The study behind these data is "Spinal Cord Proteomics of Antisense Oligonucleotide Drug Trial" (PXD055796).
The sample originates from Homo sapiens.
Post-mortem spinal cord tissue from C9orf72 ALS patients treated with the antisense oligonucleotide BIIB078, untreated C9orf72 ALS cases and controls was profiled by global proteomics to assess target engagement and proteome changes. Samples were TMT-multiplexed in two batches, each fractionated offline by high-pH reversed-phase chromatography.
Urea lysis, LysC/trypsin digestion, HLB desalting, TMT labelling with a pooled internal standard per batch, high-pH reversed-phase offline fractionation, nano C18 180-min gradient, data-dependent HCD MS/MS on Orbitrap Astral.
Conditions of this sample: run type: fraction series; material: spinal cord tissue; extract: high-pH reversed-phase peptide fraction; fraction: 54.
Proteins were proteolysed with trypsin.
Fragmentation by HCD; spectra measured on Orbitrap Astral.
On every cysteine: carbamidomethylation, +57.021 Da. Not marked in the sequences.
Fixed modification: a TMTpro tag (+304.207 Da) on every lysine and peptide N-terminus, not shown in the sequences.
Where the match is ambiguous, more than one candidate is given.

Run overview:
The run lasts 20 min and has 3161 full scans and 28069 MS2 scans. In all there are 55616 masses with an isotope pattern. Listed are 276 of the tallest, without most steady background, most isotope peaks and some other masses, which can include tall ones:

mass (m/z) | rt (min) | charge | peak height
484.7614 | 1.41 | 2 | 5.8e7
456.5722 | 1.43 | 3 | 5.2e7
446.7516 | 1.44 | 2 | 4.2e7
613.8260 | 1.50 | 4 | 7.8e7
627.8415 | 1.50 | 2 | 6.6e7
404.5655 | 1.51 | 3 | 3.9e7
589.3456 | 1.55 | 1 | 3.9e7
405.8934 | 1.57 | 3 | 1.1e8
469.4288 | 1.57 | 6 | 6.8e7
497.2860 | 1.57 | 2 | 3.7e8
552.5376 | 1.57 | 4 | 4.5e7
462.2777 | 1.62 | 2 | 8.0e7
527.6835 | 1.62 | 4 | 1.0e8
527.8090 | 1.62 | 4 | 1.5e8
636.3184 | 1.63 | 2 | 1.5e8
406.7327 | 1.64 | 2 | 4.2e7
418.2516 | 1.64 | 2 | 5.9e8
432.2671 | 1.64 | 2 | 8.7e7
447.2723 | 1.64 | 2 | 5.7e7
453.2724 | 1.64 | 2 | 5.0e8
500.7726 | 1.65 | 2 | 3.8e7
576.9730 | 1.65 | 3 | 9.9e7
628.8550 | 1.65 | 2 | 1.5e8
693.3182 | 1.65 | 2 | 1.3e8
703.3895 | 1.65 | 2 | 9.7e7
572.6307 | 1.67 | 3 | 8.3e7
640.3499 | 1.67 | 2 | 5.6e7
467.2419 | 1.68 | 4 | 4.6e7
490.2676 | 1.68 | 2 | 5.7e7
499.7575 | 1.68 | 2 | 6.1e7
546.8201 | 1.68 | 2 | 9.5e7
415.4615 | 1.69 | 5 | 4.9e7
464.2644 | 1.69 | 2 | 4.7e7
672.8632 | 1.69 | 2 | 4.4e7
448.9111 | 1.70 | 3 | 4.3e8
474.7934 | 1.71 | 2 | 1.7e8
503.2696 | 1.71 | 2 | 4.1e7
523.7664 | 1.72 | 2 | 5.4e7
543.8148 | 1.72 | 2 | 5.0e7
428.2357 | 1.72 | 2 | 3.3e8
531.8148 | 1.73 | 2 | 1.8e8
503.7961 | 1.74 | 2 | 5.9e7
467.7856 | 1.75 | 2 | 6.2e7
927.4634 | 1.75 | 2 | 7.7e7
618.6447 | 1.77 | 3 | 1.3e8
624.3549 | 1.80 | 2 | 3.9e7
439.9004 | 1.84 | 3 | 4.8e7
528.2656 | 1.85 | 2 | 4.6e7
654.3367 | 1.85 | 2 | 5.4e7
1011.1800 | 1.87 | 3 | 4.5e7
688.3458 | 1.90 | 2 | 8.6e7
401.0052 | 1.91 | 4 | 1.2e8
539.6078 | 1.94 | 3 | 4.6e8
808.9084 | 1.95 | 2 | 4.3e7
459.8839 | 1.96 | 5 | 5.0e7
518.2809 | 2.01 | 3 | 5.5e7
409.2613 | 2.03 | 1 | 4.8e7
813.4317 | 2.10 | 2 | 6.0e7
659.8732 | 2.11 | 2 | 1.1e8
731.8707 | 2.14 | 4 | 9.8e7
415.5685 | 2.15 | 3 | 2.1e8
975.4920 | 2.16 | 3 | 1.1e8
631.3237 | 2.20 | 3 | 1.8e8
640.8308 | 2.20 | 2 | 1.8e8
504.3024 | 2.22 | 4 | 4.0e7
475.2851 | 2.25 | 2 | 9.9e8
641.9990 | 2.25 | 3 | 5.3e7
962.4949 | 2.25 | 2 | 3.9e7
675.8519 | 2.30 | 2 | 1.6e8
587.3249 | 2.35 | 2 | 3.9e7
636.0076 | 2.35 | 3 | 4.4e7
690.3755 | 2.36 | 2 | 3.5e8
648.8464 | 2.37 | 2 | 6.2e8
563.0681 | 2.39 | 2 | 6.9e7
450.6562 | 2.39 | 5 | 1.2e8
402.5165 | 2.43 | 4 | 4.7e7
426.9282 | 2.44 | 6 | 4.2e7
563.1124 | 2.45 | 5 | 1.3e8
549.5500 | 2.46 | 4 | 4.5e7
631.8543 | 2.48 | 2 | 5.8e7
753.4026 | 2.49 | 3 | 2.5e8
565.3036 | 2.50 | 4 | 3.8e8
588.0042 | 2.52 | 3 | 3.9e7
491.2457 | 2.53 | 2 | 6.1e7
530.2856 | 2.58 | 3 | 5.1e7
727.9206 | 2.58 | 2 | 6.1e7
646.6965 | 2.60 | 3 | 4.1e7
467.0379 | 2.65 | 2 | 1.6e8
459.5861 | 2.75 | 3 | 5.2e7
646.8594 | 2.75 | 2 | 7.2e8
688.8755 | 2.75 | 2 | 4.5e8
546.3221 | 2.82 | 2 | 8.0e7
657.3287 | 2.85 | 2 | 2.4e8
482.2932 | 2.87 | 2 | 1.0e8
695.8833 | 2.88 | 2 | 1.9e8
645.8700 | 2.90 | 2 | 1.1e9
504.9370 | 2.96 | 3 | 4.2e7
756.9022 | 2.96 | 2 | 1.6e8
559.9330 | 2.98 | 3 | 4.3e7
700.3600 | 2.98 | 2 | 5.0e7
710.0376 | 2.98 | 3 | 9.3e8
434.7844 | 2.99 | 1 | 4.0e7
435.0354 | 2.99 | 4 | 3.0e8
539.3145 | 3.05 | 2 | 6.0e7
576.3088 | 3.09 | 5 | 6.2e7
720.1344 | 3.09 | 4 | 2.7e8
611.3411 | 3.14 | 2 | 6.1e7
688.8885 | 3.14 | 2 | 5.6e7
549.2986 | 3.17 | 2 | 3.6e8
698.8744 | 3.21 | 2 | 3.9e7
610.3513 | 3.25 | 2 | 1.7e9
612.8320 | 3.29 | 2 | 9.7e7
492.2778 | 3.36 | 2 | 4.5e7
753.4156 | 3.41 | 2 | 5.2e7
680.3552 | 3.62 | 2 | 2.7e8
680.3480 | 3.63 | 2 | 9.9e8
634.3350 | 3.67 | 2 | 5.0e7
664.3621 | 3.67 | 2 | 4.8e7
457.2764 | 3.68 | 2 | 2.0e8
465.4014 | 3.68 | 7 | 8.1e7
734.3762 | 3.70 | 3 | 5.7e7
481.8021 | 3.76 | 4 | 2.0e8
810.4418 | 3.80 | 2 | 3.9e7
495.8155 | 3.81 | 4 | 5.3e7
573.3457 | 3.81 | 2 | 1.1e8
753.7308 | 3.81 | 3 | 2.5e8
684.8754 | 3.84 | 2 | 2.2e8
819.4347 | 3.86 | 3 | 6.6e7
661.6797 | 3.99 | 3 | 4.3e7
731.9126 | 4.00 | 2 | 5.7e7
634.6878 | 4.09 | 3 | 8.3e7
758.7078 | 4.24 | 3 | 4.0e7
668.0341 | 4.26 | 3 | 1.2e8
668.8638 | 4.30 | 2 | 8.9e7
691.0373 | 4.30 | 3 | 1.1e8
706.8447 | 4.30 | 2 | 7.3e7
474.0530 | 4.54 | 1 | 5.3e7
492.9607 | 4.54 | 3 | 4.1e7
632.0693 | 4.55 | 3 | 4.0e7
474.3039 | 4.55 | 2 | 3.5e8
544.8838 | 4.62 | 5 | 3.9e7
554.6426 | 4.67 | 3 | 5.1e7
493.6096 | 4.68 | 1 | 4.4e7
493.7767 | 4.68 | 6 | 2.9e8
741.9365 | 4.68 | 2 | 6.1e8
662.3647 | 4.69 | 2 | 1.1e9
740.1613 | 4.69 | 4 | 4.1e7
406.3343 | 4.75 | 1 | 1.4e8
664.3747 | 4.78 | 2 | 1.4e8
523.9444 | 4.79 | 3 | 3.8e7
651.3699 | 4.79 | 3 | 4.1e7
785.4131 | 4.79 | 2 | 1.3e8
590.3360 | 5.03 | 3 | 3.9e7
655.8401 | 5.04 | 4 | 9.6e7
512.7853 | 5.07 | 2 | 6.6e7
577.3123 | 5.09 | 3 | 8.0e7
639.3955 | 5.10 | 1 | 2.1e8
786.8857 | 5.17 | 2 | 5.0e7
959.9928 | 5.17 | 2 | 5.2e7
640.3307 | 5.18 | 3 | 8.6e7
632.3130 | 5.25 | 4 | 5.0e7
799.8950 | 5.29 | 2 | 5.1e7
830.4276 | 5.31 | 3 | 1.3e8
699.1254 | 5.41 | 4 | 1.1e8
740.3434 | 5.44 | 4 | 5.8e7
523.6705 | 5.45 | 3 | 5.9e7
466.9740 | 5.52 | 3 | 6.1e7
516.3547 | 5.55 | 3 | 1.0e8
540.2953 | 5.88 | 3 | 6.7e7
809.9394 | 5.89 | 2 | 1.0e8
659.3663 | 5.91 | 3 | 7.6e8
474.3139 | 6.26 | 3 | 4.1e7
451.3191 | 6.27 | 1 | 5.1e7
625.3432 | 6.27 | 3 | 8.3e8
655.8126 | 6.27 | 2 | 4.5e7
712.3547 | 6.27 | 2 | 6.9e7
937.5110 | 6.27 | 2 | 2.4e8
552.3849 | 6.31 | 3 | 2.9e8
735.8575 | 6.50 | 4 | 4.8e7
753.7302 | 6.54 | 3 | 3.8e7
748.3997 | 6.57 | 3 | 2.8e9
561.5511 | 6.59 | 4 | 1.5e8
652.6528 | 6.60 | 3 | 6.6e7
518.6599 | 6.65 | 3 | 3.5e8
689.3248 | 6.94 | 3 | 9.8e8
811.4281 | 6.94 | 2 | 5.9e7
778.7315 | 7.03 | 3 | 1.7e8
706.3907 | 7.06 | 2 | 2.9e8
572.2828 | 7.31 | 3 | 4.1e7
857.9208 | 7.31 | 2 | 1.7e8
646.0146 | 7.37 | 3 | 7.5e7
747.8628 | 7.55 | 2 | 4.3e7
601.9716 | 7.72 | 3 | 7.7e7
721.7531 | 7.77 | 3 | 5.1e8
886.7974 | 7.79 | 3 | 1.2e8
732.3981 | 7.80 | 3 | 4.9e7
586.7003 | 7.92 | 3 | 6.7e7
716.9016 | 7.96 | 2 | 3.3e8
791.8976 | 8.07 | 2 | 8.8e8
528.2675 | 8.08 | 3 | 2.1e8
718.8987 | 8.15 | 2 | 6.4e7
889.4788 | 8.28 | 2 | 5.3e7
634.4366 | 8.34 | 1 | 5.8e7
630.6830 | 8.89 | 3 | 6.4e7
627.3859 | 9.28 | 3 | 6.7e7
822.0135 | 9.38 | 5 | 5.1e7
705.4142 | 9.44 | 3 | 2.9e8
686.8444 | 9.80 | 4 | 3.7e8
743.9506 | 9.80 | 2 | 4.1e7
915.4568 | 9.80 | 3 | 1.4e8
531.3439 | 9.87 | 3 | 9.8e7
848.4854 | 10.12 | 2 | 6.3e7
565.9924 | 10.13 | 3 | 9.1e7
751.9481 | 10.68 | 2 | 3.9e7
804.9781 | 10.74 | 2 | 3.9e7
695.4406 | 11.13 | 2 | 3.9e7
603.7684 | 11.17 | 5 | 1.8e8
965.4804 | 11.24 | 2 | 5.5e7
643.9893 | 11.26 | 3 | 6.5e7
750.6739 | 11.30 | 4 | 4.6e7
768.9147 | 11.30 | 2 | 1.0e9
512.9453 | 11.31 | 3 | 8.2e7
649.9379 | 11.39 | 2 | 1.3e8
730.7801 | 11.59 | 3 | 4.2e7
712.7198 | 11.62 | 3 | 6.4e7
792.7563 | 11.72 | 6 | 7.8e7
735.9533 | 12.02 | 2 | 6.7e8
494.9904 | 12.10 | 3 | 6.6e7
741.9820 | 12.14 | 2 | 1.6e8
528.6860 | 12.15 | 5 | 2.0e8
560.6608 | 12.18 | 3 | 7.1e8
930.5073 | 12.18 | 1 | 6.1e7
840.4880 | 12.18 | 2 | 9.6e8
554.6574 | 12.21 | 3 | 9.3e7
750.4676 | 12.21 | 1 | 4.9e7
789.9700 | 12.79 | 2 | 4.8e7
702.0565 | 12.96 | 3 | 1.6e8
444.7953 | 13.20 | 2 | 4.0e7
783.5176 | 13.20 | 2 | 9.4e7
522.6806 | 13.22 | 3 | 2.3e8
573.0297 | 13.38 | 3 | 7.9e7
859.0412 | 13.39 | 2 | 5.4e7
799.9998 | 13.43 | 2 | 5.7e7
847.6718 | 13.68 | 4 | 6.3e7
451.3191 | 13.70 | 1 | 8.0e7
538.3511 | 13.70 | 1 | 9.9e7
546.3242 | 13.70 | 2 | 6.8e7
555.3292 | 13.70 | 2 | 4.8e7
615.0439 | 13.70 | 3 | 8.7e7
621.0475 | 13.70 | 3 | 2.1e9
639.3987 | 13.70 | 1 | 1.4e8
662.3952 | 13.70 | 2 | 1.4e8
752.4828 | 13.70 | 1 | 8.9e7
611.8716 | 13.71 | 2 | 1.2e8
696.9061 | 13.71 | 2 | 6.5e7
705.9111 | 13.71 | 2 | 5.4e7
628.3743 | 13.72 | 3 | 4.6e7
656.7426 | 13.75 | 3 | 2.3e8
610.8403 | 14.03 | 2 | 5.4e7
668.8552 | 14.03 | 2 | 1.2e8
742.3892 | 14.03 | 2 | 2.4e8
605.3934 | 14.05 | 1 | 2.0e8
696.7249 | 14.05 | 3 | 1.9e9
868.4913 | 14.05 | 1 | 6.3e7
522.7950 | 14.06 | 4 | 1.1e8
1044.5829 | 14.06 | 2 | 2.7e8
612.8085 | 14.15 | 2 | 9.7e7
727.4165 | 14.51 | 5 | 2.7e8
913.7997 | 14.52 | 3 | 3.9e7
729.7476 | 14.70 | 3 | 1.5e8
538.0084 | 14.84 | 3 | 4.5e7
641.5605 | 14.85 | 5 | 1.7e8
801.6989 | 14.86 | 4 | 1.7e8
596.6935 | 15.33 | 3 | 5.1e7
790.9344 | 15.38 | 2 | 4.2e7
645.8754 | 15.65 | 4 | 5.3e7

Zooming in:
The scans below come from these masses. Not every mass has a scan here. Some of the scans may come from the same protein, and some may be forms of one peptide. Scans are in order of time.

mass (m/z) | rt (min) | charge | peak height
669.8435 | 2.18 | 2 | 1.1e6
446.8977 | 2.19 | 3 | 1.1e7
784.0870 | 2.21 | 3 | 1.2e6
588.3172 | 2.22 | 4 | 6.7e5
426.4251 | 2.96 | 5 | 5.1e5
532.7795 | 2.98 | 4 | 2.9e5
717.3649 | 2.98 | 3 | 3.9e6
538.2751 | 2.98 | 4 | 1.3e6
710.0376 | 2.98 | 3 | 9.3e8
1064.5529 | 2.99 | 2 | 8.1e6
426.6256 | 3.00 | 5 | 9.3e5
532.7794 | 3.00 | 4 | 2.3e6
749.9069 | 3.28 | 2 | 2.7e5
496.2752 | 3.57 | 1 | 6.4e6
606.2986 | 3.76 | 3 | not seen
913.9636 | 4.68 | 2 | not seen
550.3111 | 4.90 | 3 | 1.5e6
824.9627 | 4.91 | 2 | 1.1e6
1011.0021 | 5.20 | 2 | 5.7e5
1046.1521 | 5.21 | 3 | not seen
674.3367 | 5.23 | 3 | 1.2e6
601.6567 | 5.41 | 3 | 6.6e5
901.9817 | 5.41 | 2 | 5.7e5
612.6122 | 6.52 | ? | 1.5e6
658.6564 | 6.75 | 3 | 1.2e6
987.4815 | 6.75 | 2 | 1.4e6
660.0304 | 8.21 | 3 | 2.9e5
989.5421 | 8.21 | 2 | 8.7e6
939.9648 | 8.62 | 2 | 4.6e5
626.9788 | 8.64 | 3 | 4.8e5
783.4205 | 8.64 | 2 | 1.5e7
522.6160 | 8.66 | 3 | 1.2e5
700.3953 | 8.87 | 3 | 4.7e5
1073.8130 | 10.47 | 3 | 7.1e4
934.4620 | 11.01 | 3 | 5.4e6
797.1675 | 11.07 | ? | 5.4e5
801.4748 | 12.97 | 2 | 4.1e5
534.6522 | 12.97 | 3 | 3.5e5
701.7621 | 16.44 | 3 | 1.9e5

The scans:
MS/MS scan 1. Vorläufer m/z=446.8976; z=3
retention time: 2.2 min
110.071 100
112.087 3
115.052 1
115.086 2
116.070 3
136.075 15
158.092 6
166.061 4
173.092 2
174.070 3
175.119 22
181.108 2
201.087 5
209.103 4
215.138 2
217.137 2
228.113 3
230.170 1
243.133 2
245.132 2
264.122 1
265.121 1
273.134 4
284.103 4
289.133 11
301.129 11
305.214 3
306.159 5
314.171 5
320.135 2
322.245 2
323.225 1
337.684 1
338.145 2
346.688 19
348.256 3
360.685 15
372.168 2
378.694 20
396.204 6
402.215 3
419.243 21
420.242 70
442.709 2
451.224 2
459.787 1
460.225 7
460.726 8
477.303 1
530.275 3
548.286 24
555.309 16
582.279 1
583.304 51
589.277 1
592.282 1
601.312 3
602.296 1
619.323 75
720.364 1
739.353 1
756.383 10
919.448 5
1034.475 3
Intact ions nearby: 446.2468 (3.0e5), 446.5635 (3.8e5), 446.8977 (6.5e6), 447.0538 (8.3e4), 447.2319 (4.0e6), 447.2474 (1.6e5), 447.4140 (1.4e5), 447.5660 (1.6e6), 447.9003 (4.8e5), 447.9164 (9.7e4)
Suggested sequence: DYHAELMR
Probability: 0.99
Protein: Dystonin (DST, Q03001)
Assignments: 175.12 is y1, 306.16 is y2, 419.24 is y3, 548.29 is y4, 619.32 is y5, 756.38 is y6, 378.69 is y6 2+, 919.45 is y7, 460.23 is y7 2+, 420.24 is b1, 583.30 is b2, 720.36 is b3, 360.69 is b3 2+, 396.20 is b4 2+, 460.73 is b5 2+, 158.09 is y1-NH3, 289.13 is y2-NH3, 402.22 is y3-NH3, 530.28 is y4-H2O, 601.31 is y5-H2O, 602.30 is y5-NH3, 739.35 is y6-NH3, 451.22 is y7-H2O 2+, 555.31 is a2, 173.09 is int. AE-CO, 181.11 is int. HA-CO, 201.09 is int. AE, 209.10 is int. HA, 215.14 is int. EL-CO, 217.14 is int. LM-CO, 243.13 is int. EL, 245.13 is int. LM, 273.13 is int. YH-CO, 301.13 is int. YH, 314.17 is int. AEL, 320.14 is int. HAE-H2O, 338.15 is int. HAE, 372.17 is int. YHA, 110.07 is immonium H, 112.09 is immonium R-NH3, 136.08 is immonium Y, 305.21 is intact tag

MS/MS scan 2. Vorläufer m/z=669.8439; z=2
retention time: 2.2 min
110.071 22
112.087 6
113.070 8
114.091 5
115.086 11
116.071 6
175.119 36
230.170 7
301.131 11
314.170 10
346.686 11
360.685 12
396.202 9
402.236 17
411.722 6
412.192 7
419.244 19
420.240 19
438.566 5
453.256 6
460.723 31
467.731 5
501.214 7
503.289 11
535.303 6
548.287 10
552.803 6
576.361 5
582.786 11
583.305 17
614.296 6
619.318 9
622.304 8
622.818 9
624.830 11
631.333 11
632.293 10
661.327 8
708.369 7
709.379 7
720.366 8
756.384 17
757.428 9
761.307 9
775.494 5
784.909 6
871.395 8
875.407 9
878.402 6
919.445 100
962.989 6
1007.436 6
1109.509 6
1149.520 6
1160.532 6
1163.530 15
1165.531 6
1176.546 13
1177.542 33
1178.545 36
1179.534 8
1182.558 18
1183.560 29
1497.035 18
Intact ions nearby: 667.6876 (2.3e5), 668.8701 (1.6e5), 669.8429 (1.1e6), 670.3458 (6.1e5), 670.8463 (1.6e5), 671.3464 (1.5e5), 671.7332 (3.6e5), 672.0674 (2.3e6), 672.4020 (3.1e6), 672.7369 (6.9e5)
Same neutral mass as scan 1, in a different charge state and at about the same time. Recurring here: that scan's b4 2+, b5 2+, y1, y3, y4, y5, y6 and y7.
Suggested sequence: DYHAELMR
Probability: 0.99
Protein: Dystonin (DST, Q03001)
Assignments: 175.12 is y1, 419.24 is y3, 548.29 is y4, 619.32 is y5, 756.38 is y6, 919.45 is y7, 420.24 is b1, 583.31 is b2, 720.37 is b3, 396.20 is b4 2+, 460.72 is b5 2+, 582.79 is b7 2+, 661.33 is parent-NH3 2+, 314.17 is int. AEL, 110.07 is immonium H, 112.09 is immonium R-NH3

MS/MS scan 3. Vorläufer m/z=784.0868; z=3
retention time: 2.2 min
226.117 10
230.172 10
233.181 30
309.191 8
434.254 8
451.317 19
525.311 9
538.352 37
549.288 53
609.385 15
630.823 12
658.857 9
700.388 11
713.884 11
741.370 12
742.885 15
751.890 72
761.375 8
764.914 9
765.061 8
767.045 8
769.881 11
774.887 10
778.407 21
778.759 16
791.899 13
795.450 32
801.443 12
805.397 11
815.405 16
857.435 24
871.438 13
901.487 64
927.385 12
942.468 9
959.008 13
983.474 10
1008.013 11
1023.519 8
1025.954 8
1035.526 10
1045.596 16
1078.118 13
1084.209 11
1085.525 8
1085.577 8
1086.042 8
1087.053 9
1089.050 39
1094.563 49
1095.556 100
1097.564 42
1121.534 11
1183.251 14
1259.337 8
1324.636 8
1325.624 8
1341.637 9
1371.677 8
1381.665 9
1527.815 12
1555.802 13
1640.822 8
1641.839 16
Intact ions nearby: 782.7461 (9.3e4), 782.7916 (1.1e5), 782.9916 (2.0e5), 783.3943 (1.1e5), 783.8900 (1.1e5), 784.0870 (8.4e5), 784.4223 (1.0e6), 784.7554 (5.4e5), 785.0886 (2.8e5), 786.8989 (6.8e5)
Suggested sequence: EDLRPSAPQQEGEASK
Probability: 0.90
Protein: Gamma-synuclein (SNCG, O76070)
Assignments: 451.32 is y1, 538.35 is y2, 609.39 is y3, 795.45 is y5, 901.49 is y14 2+, 959.01 is y15 2+, 434.25 is b1, 549.29 is b2, 713.88 is b10 2+, 1555.80 is b11, 778.41 is b11 2+, 871.44 is b13 2+, 1035.53 is y7-NH3, 630.82 is y9-NH3 2+, 801.44 is b4-NH3, 769.88 is b11-NH3 2+, 1527.82 is a11

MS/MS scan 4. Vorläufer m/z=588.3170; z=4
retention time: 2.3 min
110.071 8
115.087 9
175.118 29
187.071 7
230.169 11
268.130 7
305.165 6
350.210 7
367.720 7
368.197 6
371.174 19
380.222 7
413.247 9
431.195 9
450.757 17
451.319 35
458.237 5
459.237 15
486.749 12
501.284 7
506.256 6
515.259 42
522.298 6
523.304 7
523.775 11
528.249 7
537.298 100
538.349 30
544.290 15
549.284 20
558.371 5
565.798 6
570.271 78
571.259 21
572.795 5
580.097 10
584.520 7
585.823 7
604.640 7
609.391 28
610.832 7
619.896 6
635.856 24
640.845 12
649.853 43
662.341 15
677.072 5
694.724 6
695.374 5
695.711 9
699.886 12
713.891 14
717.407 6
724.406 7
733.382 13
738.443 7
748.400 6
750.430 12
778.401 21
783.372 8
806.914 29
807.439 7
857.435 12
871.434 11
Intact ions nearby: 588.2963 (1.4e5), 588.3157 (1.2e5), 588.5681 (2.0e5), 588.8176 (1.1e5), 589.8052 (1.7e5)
Same neutral mass as scan 3, at another charge and at about the same time. Recurring here: that scan's b2, b10 2+, b11 2+, b13 2+, y1, y2 and y3.
Suggested sequence: EDLRPSAPQQEGEASK
Probability: 0.99
Protein: Gamma-synuclein (SNCG, O76070)
Assignments: 451.32 is y1, 538.35 is y2, 609.39 is y3, 549.28 is b2, 537.30 is b7 2+, 585.82 is b8 2+, 649.85 is b9 2+, 713.89 is b10 2+, 778.40 is b11 2+, 806.91 is b12 2+, 871.43 is b13 2+, 640.85 is b9-H2O 2+

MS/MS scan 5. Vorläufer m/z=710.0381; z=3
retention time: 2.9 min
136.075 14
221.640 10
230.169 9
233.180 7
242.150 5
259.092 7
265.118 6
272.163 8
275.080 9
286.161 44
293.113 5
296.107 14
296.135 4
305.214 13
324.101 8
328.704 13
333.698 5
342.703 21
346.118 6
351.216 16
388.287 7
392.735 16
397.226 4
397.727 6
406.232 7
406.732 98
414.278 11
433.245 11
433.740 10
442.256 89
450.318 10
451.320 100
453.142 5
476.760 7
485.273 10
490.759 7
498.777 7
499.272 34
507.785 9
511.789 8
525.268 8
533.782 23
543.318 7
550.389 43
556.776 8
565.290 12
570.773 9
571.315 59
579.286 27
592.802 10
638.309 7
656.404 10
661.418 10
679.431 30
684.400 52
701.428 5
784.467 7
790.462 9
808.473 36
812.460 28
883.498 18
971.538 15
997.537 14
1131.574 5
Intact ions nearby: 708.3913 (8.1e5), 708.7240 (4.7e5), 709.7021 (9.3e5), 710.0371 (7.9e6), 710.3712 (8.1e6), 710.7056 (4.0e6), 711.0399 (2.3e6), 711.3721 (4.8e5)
Suggested sequence: HELQANCYEEVK
Probability: 0.99
Protein: Cofilin-1 (CFL1, P23528)
Assignments: 451.32 is y1, 550.39 is y2, 679.43 is y3, 808.47 is y4, 971.54 is y5, 1131.57 is y6, 221.64 is b1 2+, 571.32 is b2, 286.16 is b2 2+, 684.40 is b3, 342.70 is b3 2+, 812.46 is b4, 406.73 is b4 2+, 883.50 is b5, 442.26 is b5 2+, 997.54 is b6, 499.27 is b6 2+, 579.29 is b7 2+, 661.42 is y3-H2O, 790.46 is y4-H2O, 333.70 is b3-H2O 2+, 397.73 is b4-H2O 2+, 433.25 is b5-H2O 2+, 433.74 is b5-NH3 2+, 490.76 is b6-NH3 2+, 570.77 is b7-NH3 2+, 414.28 is a1, 543.32 is a2, 656.40 is a3, 784.47 is a4, 242.15 is int. LQ, 259.09 is int. EE, 265.12 is int. YE-CO, 275.08 is int. NC, 293.11 is int. YE, 296.11 is int. CY-CO, 324.10 is int. CY, 346.12 is int. ANC, 453.14 is int. CYE, 136.08 is immonium Y, 305.21 is intact tag

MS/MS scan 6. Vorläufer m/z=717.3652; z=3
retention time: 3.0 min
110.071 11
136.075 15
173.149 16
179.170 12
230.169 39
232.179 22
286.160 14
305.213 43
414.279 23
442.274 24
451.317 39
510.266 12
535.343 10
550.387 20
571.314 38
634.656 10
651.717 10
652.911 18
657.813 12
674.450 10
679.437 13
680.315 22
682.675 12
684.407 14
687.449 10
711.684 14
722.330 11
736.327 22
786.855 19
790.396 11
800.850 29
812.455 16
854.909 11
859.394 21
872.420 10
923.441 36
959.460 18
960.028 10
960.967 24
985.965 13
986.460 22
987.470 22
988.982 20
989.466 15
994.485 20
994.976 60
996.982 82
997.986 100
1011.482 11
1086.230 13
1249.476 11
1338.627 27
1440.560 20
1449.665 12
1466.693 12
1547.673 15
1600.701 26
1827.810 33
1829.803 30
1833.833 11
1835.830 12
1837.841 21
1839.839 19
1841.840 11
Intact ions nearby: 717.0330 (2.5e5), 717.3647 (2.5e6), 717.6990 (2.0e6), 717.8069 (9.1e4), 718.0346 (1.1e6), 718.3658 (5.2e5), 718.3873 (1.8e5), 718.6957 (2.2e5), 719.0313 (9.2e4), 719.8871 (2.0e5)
Against scan 5, the neutral mass is about 21.98 Da heavier. Recurring here: scan 5's b2, b2 2+, b3, b4, y1, y2 and y3.
Suggested sequence: HELQANCYEEVK and a sodium ion in place of a proton (+21.982 Da), position not fixed by the fragments
Probability: 0.90
Protein: Cofilin-1 (CFL1, P23528)
Assignments: 451.32 is y1, 550.39 is y2, 679.44 is y3, 1338.63 is y8, 1466.69 is y9, 790.40 is y10 2+, 854.91 is y11 2+, 442.27 is b1, 571.31 is b2, 286.16 is b2 2+, 684.41 is b3, 812.46 is b4, 736.33 is b9 2+, 1600.70 is b10, 800.85 is b10 2+, 1449.67 is y9-NH3, 414.28 is a1, 711.68 is parent-NH3 3+, 110.07 is immonium H, 136.08 is immonium Y, 305.21 is intact tag

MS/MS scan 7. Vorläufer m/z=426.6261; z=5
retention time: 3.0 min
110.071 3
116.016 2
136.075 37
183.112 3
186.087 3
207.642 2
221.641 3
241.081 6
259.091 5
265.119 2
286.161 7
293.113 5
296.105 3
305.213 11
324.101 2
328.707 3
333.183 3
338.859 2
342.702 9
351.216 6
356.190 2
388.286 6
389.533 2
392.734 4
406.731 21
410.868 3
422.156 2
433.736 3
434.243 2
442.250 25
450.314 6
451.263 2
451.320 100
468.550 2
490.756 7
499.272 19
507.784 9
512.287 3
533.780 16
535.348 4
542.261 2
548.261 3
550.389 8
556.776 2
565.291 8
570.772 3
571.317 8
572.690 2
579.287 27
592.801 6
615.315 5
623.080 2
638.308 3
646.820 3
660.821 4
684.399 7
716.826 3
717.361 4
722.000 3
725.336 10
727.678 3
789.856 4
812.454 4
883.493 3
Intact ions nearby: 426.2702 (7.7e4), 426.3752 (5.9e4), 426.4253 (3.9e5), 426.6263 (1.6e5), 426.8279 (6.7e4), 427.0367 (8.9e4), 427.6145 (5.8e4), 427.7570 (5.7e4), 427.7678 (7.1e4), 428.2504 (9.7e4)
Suggested sequence: HELQANCYEEVK selected as M+1
Probability: 0.99
Protein: Cofilin-1 (CFL1, P23528)
Assignments: 451.32 is y1, 550.39 is y2, 221.64 is b1 2+, 571.32 is b2, 286.16 is b2 2+, 684.40 is b3, 342.70 is b3 2+, 812.45 is b4, 406.73 is b4 2+, 883.49 is b5, 442.25 is b5 2+, 499.27 is b6 2+, 579.29 is b7 2+, 660.82 is b8 2+, 725.34 is b9 2+, 789.86 is b10 2+, 433.74 is b5-NH3 2+, 490.76 is b6-NH3 2+, 570.77 is b7-NH3 2+, 716.83 is b9-NH3 2+, 186.09 is int. AN, 241.08 is int. EE-H2O, 259.09 is int. EE, 265.12 is int. YE-CO, 293.11 is int. YE, 296.11 is int. CY-CO, 324.10 is int. CY, 422.16 is int. YEE, 110.07 is immonium H, 136.08 is immonium Y, 305.21 is intact tag

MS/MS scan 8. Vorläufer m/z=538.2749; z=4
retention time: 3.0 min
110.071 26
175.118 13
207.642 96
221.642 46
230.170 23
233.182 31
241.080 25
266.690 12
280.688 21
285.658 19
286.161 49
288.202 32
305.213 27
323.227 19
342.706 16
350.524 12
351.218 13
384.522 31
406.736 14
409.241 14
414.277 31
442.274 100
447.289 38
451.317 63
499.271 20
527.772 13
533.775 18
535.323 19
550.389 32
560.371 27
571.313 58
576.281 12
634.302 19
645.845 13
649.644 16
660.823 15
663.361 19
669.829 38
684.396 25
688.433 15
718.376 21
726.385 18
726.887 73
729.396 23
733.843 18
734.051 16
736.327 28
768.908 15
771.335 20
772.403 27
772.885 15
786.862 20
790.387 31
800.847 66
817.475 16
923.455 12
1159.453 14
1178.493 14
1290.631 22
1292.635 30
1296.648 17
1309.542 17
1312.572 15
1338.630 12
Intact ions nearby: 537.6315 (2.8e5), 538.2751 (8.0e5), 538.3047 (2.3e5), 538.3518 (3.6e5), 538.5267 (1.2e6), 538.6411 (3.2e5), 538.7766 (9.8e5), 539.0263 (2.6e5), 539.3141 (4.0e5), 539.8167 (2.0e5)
Same neutral mass as scan 6, in a different charge state and at about the same time. Recurring here: that scan's b2 2+, b3, b9 2+, b10 2+, y1, y2, y8 and y10 2+.
Suggested sequence: HELQANCYEEVK + a sodium ion in place of a proton (+21.982 Da) (site open)
Probability: 0.90
Protein: Cofilin-1 (CFL1, P23528)
Assignments: 451.32 is y1, 550.39 is y2, 634.30 is y7 2+, 1338.63 is y8, 669.83 is y8 2+, 733.84 is y9 2+, 790.39 is y10 2+, 442.27 is b1, 221.64 is b1 2+, 571.31 is b2, 286.16 is b2 2+, 684.40 is b3, 342.71 is b3 2+, 406.74 is b4 2+, 499.27 is b6 2+, 660.82 is b8 2+, 736.33 is b9 2+, 800.85 is b10 2+, 414.28 is a1, 533.78 is parent-H2O 4+, 110.07 is immonium H, 305.21 is intact tag

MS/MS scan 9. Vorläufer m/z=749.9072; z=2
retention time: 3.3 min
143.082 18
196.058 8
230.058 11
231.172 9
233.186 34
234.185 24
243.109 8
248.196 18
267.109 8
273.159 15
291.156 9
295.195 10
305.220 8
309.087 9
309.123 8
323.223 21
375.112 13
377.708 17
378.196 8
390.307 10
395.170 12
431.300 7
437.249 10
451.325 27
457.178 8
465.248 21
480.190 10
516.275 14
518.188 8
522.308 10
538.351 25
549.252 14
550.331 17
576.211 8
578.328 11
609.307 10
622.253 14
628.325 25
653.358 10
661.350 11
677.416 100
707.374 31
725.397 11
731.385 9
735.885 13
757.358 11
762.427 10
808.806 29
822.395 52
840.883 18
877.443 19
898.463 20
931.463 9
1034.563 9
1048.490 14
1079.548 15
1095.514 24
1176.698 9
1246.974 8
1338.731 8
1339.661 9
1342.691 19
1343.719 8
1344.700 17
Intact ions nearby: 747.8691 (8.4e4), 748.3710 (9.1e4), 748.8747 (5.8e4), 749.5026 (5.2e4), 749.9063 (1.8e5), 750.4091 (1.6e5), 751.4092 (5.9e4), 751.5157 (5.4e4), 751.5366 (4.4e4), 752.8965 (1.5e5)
Suggested sequence: CLEDPEK
Probability: 0.90
Protein: Triple functional domain protein (TRIO, O75962)
Assignments: 451.33 is y1, 677.42 is y3, 1034.56 is y6, 465.25 is b1, 578.33 is b2, 707.37 is b3, 822.40 is b4, 1048.49 is b6, 437.25 is a1, 550.33 is a2

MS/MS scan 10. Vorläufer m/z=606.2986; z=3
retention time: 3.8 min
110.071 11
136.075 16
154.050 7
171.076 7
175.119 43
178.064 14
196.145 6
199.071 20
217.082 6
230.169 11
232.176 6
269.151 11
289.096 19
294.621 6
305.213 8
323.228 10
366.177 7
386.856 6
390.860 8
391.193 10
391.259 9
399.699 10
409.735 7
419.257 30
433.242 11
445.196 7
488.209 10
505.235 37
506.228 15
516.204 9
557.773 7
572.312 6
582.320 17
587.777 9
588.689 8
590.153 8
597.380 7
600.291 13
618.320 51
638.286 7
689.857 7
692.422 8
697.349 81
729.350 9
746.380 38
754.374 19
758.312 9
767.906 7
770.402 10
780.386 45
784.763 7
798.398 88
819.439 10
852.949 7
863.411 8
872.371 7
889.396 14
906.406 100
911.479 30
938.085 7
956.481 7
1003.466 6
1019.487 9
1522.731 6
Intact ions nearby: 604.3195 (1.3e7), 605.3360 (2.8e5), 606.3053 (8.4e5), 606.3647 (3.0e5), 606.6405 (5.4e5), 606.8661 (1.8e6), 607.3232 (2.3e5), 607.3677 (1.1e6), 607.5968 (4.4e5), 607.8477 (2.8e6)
Suggested sequence: NYDTICQINSER
Probability: 0.99
Protein: Dystonin (DST, Q03001)
Assignments: 175.12 is y1, 391.19 is y3, 505.24 is y4, 618.32 is y5, 746.38 is y6, 906.41 is y7, 1019.49 is y8, 419.26 is b1, 582.32 is b2, 697.35 is b3, 798.40 is b4, 911.48 is b5, 488.21 is y4-NH3, 729.35 is y6-NH3, 445.20 is y7-NH3 2+, 780.39 is b4-H2O, 391.26 is a1, 770.40 is a4, 600.29 is parent-H2O 3+, 199.07 is int. DT-H2O, 217.08 is int. DT, 289.10 is int. CQ, 136.08 is immonium Y, 305.21 is intact tag

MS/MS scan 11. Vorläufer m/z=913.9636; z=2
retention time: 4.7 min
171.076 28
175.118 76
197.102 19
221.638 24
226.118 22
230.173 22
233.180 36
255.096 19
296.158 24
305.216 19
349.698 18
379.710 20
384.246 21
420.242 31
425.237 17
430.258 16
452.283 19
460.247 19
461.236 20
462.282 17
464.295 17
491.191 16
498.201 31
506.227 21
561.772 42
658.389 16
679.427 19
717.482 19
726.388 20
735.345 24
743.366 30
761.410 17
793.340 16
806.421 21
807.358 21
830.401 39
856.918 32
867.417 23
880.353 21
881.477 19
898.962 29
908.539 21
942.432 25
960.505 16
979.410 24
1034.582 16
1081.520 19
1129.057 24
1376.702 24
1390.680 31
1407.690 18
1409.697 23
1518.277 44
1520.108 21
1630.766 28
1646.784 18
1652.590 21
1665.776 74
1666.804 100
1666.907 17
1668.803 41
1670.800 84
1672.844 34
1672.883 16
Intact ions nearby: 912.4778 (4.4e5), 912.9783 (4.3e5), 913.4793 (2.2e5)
Suggested sequence: DQMSTSSVQALAER
Probability: 0.60
Protein: Syntaxin-6 (STX6, O43752), if the peptide is right
Assignments: 175.12 is y1, 960.51 is y9, 1407.69 is y13, 420.24 is b1, 867.42 is b5, 1390.68 is y13-NH3, 305.22 is intact tag

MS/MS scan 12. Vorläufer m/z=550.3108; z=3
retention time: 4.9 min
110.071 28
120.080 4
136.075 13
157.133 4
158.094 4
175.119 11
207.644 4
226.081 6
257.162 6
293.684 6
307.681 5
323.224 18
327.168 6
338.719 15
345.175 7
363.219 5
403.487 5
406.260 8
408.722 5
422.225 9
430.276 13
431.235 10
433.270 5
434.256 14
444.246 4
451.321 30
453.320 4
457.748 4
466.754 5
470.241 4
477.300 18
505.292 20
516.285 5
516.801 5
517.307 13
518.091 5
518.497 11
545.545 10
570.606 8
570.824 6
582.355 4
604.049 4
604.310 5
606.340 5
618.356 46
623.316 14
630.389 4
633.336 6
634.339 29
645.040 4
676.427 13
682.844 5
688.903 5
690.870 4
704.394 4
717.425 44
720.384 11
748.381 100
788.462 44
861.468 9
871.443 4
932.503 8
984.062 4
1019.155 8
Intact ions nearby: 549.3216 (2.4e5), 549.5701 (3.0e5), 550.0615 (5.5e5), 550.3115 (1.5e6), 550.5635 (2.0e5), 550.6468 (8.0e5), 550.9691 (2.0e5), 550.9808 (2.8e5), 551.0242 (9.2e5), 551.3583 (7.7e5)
Suggested sequence: EAENIAVTSGVVR
Probability: 0.99
Protein: Gamma-synuclein (SNCG, O76070)
Assignments: 175.12 is y1, 430.28 is y4, 517.31 is y5, 618.36 is y6, 717.43 is y7, 788.46 is y8, 434.26 is b1, 505.29 is b2, 634.34 is b3, 748.38 is b4, 861.47 is b5, 932.50 is b6, 158.09 is y1-NH3, 257.16 is y2-NH3, 406.26 is a1, 477.30 is a2, 606.34 is a3, 720.38 is a4, 345.18 is int. VTSG

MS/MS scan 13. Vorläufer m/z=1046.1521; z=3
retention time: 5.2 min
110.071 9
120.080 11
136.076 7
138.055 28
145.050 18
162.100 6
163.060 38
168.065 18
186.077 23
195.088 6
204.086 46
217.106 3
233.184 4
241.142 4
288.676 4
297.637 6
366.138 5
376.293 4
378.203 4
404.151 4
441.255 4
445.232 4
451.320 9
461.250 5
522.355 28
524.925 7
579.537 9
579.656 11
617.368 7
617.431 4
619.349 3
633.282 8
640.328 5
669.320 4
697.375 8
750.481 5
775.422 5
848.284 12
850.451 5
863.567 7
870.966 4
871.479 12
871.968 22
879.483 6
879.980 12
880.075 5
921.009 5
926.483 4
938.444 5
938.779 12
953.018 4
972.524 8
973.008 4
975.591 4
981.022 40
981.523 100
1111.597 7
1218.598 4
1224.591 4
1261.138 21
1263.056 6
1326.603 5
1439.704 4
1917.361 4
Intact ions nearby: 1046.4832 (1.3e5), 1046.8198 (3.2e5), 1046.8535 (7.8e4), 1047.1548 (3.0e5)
Suggested sequence: VN(+1378.48)ETEMDIAK
Probability: 0.90
Protein: Protein CREG1 (CREG1, O75629)
Assignments: 451.32 is y1, 522.36 is y2, 441.26 is y5 2+, 1111.60 is y7, 617.43 is y3-H2O, 1218.60 is b8-H2O, 376.29 is a1, 138.06 is HexNAc fragment, 168.07 is HexNAc-2H2O, 186.08 is HexNAc-H2O, 204.09 is HexNAc, 366.14 is HexHexNAc, 879.48 is Y0 2+, 981.02 is Y1 2+, 879.98 is Y0 2+ isotope

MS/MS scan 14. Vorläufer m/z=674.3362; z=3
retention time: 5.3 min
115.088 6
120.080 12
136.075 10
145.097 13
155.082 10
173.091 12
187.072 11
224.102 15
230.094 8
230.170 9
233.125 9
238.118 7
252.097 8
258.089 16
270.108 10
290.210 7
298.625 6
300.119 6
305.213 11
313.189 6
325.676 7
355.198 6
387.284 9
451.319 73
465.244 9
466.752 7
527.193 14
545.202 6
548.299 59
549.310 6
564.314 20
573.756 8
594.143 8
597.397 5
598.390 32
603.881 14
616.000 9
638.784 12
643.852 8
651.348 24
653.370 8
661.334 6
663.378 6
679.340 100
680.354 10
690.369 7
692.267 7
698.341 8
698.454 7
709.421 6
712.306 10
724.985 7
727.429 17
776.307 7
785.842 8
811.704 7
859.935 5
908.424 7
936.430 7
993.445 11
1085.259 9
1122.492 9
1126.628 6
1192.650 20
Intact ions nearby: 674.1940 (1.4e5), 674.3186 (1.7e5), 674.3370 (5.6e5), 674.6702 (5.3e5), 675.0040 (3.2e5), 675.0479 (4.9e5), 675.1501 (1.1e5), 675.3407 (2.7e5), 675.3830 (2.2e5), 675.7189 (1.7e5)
Suggested sequence: ENMPCGETAEFK
Probability: 0.99
Protein: Oxidation resistance protein 1 (OXR1, Q8N573)
Assignments: 451.32 is y1, 598.39 is y2, 727.43 is y3, 548.30 is b2, 679.34 is b3, 936.43 is b5, 993.45 is b6, 1122.49 is b7, 709.42 is y3-H2O, 661.33 is b3-H2O, 651.35 is a3, 908.42 is a5, 145.10 is int. TA-CO, 155.08 is int. TA-H2O, 173.09 is int. TA, 187.07 is int. GE, 230.09 is int. PC-CO, 258.09 is int. PC, 545.20 is int. PCGET, 120.08 is immonium F, 305.21 is intact tag

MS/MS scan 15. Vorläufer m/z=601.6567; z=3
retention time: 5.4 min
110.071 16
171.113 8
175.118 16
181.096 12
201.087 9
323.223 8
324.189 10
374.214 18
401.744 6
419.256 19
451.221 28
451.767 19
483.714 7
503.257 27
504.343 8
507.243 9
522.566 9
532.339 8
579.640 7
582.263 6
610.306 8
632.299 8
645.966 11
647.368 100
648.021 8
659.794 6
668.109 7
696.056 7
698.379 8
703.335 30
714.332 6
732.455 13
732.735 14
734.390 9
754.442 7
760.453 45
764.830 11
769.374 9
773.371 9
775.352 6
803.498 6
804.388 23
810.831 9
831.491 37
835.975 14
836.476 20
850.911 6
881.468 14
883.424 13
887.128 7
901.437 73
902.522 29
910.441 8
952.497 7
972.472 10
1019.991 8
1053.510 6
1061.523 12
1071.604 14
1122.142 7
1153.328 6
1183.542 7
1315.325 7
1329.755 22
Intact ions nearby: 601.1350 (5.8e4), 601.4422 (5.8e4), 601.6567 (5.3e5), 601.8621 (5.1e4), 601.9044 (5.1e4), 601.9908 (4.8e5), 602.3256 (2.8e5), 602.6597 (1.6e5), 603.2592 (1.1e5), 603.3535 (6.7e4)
Suggested sequence: NLDLAAPTAEEAQR
Probability: 0.99
Protein: 1-phosphatidylinositol 4,5-bisphosphate phosphodiesterase delta-3 (PLCD3, Q8N3E9)
Assignments: 175.12 is y1, 374.21 is y3, 503.26 is y4, 632.30 is y5, 703.34 is y6, 804.39 is y7, 901.44 is y8, 451.22 is y8 2+, 972.47 is y9, 419.26 is b1, 532.34 is b2, 647.37 is b3, 760.45 is b4, 831.49 is b5, 902.52 is b6, 883.42 is y8-H2O, 504.34 is a2, 732.46 is a4, 803.50 is a5, 201.09 is int. AE

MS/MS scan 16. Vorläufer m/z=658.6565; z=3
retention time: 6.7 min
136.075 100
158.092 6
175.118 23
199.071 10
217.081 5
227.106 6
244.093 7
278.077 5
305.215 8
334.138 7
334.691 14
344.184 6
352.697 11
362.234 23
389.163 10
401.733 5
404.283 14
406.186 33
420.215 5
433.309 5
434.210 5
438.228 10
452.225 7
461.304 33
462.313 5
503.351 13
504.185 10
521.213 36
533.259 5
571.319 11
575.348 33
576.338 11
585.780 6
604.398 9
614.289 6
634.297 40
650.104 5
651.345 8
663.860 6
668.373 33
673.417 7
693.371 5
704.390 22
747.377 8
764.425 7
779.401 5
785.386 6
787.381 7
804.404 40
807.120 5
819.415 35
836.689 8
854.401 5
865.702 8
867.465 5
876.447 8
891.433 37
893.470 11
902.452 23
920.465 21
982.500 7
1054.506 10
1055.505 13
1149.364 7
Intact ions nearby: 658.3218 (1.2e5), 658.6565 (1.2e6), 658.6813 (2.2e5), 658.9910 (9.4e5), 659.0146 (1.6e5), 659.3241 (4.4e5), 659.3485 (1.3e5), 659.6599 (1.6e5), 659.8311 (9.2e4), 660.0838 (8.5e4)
Suggested sequence: GVNEDTYSGILDCAR
Probability: 0.99
Protein: Mitochondrial glutamate carrier 1 (SLC25A22, Q9H936)
Assignments: 175.12 is y1, 406.19 is y3, 521.21 is y4, 634.30 is y5, 747.38 is y6, 804.40 is y7, 891.43 is y8, 1054.51 is y9, 362.23 is b1, 461.30 is b2, 575.35 is b3, 704.39 is b4, 819.42 is b5, 920.47 is b6, 158.09 is y1-NH3, 389.16 is y3-NH3, 504.19 is y4-NH3, 787.38 is y7-NH3, 902.45 is b6-H2O, 433.31 is a2, 199.07 is int. DT-H2O, 217.08 is int. DT, 244.09 is int. NE, 136.08 is immonium Y, 305.22 is intact tag

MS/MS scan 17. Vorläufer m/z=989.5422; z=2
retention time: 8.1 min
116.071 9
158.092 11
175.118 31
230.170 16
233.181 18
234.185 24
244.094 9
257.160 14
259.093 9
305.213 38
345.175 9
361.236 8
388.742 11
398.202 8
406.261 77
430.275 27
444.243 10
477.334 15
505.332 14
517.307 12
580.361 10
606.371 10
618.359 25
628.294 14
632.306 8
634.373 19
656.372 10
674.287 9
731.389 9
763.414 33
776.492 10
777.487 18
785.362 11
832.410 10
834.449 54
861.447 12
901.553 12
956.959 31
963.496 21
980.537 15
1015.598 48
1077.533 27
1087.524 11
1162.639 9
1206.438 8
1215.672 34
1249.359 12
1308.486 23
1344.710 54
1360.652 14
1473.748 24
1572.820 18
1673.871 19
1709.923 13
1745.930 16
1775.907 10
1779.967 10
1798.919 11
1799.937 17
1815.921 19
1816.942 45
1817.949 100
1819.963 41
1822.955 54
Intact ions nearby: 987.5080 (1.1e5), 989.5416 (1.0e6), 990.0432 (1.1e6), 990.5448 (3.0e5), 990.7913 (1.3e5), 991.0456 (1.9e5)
Relative to scan 12, the neutral mass is about 329.16 Da heavier. The peaks in common include that scan's y1, y4, y5 and y6. Shifted by that mass: scan 12's b1 to 763.41 (b4 here), b2 to 834.45 (b5 here), b3 to 963.50 (b6 here), b4 to 1077.53 (b7 here).
Suggested sequence: TVEEAENIAVTSGVVR
Probability: 0.99
Protein: Gamma-synuclein (SNCG, O76070)
Assignments: 175.12 is y1, 430.28 is y4, 517.31 is y5, 618.36 is y6, 901.55 is y9, 1015.60 is y10, 1215.67 is y12, 1344.71 is y13, 1473.75 is y14, 1572.82 is y15, 406.26 is b1, 505.33 is b2, 634.37 is b3, 763.41 is b4, 834.45 is b5, 963.50 is b6, 1077.53 is b7, 158.09 is y1-NH3, 257.16 is y2-NH3, 477.33 is a2, 606.37 is a3, 980.54 is parent-H2O 2+, 244.09 is int. EN, 259.09 is int. EE, 345.18 is int. VTSG, 305.21 is intact tag

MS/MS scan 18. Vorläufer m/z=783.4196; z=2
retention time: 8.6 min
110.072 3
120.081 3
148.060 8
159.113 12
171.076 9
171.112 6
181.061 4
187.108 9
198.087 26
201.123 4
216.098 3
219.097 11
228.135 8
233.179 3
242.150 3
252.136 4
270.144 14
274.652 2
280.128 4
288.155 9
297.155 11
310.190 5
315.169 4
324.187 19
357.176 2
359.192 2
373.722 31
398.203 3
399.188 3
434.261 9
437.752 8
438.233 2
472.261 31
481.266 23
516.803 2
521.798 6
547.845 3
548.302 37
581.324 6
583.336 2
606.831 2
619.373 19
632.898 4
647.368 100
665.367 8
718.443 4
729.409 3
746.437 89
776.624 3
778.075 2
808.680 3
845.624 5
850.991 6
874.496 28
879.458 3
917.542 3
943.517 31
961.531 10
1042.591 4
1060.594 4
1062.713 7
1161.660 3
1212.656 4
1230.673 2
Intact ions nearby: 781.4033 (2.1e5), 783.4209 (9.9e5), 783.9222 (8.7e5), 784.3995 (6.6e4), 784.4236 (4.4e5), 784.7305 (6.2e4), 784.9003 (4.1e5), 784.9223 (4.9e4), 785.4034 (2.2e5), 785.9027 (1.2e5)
Suggested sequence: ENVVQSVTSVAE
Probability: 0.99
Protein: Gamma-synuclein (SNCG, O76070)
Assignments: 148.06 is y1, 219.10 is y2, 434.26 is b1, 548.30 is b2, 647.37 is b3, 746.44 is b4, 874.50 is b5, 961.53 is b6, 1060.59 is b7, 1161.66 is b8, 729.41 is b4-NH3, 943.52 is b6-H2O, 1042.59 is b7-H2O, 1230.67 is b9-H2O, 619.37 is a3, 718.44 is a4, 159.11 is int. SV-CO, 171.11 is int. VA, 187.11 is int. SV, 198.09 is int. QS-H2O, 201.12 is int. VT, 216.10 is int. QS, 228.14 is int. VQ, 270.14 is int. SVT-H2O, 288.16 is int. SVT, 297.16 is int. VQS-H2O, 315.17 is int. VQS, 359.19 is int. TSVA

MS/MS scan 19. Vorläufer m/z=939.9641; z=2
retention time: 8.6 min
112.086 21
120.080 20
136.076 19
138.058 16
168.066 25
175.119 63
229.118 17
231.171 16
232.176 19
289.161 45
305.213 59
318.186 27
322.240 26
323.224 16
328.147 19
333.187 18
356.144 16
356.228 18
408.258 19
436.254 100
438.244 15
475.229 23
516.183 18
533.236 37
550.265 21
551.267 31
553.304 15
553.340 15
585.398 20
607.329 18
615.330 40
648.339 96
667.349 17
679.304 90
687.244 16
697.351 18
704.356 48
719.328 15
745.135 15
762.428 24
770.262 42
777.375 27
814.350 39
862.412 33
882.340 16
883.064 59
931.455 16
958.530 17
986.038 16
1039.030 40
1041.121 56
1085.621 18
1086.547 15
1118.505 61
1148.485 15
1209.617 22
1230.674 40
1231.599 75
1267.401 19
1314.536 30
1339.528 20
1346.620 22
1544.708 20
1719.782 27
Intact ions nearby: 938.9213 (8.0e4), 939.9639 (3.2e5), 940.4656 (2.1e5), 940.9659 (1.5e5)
Suggested sequence: MPDLPGAVDEPYDR
Probability: 0.99
Protein: Kynurenine--oxoglutarate transaminase 1 (KYAT1, Q16773)
Assignments: 175.12 is y1, 550.27 is y4, 679.30 is y5, 1118.51 is y10, 1231.60 is y11, 1346.62 is y12, 436.25 is b1, 648.34 is b3, 533.24 is y4-NH3, 408.26 is a1, 931.46 is parent-NH3 2+, 112.09 is immonium R-NH3, 136.08 is immonium Y, 305.21 is intact tag

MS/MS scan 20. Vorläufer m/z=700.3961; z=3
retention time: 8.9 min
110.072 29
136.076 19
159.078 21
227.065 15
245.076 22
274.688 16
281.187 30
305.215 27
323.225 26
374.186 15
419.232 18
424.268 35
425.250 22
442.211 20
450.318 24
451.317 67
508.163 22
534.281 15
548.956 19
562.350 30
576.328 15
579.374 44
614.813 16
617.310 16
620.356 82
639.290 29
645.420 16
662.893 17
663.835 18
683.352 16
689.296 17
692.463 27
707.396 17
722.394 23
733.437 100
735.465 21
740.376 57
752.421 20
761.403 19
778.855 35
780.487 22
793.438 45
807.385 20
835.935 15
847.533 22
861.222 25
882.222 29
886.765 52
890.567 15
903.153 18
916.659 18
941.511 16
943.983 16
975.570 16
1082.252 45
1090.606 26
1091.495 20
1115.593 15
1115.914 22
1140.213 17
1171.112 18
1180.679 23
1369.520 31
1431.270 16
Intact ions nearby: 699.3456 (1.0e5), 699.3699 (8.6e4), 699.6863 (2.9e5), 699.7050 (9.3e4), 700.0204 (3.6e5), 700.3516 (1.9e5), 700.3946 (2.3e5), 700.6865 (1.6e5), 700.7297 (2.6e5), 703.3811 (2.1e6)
Suggested sequence: SDILIEDETSIQK
Probability: 0.99
Protein: Dystonin (DST, Q03001)
Assignments: 451.32 is y1, 579.37 is y2, 692.46 is y3, 620.36 is b3, 733.44 is b4, 975.57 is b6, 1090.61 is b7, 562.35 is y2-NH3, 305.22 is intact tag

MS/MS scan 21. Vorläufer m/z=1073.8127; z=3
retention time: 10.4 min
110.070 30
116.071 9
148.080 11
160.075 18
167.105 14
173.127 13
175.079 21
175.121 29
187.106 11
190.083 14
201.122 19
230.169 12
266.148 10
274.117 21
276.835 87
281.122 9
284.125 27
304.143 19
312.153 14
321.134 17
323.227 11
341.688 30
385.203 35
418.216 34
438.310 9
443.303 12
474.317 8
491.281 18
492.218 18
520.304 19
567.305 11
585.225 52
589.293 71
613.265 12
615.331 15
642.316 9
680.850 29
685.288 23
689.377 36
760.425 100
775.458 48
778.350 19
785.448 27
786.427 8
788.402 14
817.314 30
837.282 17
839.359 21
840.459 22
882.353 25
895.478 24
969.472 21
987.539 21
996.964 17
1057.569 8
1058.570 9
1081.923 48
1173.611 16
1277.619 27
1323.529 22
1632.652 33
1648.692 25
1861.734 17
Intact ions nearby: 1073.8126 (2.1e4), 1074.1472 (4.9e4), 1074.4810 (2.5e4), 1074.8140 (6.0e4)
Suggested sequence: QSAALDPADWPDGSYPTFDGSSNCNSR
Probability: 0.90
Protein: SAM and SH3 domain-containing protein 1 (SASH1, O94885)
Assignments: 175.12 is y1, 1648.69 is y15, 882.35 is y16 2+, 520.30 is b2, 775.46 is b5, 987.54 is b7, 1058.57 is b8, 1173.61 is b9, 1323.53 is y12-H2O

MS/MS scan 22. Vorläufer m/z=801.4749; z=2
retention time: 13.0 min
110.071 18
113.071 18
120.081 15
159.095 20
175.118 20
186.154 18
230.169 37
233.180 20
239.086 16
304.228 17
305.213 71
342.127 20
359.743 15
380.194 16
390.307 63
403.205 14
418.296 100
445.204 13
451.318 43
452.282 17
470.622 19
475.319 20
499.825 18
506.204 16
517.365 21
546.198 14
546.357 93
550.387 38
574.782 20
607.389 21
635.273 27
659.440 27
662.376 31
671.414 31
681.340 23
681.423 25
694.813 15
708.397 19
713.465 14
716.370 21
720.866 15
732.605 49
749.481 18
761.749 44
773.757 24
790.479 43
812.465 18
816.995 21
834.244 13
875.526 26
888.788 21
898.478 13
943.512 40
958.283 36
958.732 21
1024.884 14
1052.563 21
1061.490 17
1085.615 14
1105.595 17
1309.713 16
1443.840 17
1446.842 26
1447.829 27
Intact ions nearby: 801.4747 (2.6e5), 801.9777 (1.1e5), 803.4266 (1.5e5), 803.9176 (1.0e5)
Suggested sequence: IQLMMMVK
Probability: 0.99
Protein: SAM and SH3 domain-containing protein 1 (SASH1, O94885)
Assignments: 451.32 is y1, 550.39 is y2, 681.42 is y3, 812.47 is y4, 943.51 is y5, 418.30 is b1, 546.36 is b2, 659.44 is b3, 790.48 is b4, 1052.56 is b6, 390.31 is a1, 305.21 is intact tag

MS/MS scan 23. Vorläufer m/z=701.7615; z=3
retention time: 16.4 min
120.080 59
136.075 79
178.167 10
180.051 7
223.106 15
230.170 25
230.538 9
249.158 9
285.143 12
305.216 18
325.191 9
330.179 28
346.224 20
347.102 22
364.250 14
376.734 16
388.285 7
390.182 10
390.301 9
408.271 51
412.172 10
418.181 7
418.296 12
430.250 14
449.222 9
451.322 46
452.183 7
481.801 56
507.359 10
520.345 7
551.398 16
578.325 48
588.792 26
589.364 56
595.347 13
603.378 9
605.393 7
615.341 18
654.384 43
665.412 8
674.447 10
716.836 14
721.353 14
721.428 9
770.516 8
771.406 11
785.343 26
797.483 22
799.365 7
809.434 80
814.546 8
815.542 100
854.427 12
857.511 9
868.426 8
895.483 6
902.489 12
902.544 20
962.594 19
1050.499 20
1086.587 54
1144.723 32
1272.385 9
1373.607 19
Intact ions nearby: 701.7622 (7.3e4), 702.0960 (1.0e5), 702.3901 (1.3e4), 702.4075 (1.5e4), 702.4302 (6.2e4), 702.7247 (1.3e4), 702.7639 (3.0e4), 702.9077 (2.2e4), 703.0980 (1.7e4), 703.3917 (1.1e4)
Suggested sequence: IGNLLFLSYLDVK
Probability: 0.99
Protein: Volume-regulated anion channel subunit LRRC8C (LRRC8C, Q8TDW0)
Assignments: 451.32 is y1, 665.41 is y3, 418.30 is b1, 589.36 is b3, 815.54 is b5, 962.59 is b6, 1144.72 is b8-H2O, 390.30 is a1, 120.08 is immonium F, 136.08 is immonium Y, 305.22 is intact tag

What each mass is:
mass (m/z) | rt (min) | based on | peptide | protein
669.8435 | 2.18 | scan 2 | DYHAELMR | DST
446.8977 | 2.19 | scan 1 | DYHAELMR | DST
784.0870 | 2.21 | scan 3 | EDLRPSAPQQEGEASK | SNCG
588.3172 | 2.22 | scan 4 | EDLRPSAPQQEGEASK | SNCG
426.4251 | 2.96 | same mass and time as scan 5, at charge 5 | HELQANCYEEVK | CFL1
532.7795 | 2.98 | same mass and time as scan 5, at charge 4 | HELQANCYEEVK | CFL1
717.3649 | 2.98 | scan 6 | HELQANCYEEVK, carrying a sodium ion in place of a proton (+21.982 Da) at an undetermined site | CFL1
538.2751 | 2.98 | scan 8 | HELQANCYEEVK, carrying a sodium ion in place of a proton (+21.982 Da) at an undetermined site | CFL1
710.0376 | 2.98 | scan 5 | HELQANCYEEVK | CFL1
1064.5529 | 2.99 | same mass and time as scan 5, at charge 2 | HELQANCYEEVK | CFL1
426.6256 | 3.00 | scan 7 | HELQANCYEEVK selected as M+1 | CFL1
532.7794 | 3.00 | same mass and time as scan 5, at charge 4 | HELQANCYEEVK | CFL1
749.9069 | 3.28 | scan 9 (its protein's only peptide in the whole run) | CLEDPEK | TRIO (rests on one peptide)
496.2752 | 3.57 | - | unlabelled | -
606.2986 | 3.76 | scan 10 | NYDTICQINSER | DST
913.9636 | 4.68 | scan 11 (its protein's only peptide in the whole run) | DQMSTSSVQALAER (uncertain) | STX6, if the peptide is right (rests on one peptide)
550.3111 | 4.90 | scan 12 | EAENIAVTSGVVR | SNCG
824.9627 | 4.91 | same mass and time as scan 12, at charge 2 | EAENIAVTSGVVR | SNCG
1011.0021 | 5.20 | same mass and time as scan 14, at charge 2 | ENMPCGETAEFK | OXR1
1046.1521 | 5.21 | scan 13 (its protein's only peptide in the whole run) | VN(+1378.48)ETEMDIAK | CREG1 (rests on one peptide)
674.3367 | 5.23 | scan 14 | ENMPCGETAEFK | OXR1
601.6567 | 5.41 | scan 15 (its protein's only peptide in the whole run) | NLDLAAPTAEEAQR | PLCD3 (rests on one peptide)
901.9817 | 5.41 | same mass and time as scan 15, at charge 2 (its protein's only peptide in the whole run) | NLDLAAPTAEEAQR | PLCD3 (rests on one peptide)
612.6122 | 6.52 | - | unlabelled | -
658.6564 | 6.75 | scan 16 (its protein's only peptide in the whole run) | GVNEDTYSGILDCAR | SLC25A22 (rests on one peptide)
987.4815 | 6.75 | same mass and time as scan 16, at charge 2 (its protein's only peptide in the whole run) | GVNEDTYSGILDCAR | SLC25A22 (rests on one peptide)
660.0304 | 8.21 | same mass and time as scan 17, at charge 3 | TVEEAENIAVTSGVVR | SNCG
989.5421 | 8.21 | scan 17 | TVEEAENIAVTSGVVR | SNCG
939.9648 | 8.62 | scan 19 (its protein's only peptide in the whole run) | MPDLPGAVDEPYDR | KYAT1 (rests on one peptide)
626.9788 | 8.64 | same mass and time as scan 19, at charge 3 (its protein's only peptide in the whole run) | MPDLPGAVDEPYDR | KYAT1 (rests on one peptide)
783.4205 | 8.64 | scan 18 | ENVVQSVTSVAE | SNCG
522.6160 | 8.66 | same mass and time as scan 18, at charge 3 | ENVVQSVTSVAE | SNCG
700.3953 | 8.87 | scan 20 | SDILIEDETSIQK | DST
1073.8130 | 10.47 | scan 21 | QSAALDPADWPDGSYPTFDGSSNCNSR | SASH1
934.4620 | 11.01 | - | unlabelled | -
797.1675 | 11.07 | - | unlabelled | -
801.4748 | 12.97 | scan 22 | IQLMMMVK | SASH1
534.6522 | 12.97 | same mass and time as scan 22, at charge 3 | IQLMMMVK | SASH1
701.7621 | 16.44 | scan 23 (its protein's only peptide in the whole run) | IGNLLFLSYLDVK | LRRC8C (rests on one peptide)

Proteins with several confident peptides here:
- Scans 1, 2, 10 and 20: 3 peptides of Dystonin (DST, Q03001). These scans cover residues 739-746, 2829-2841 and 5917-5928 of its 7570 residues.
- Scans 3, 4, 12, 17 and 18: 4 peptides of Gamma-synuclein (SNCG, O76070). These scans cover residues 46-57, 81-96 and 98-113 of its 127 residues.
- Scans 21 and 22: 2 peptides of SAM and SH3 domain-containing protein 1 (SASH1, O94885). These scans cover residues 190-197 and 219-245 of its 1247 residues.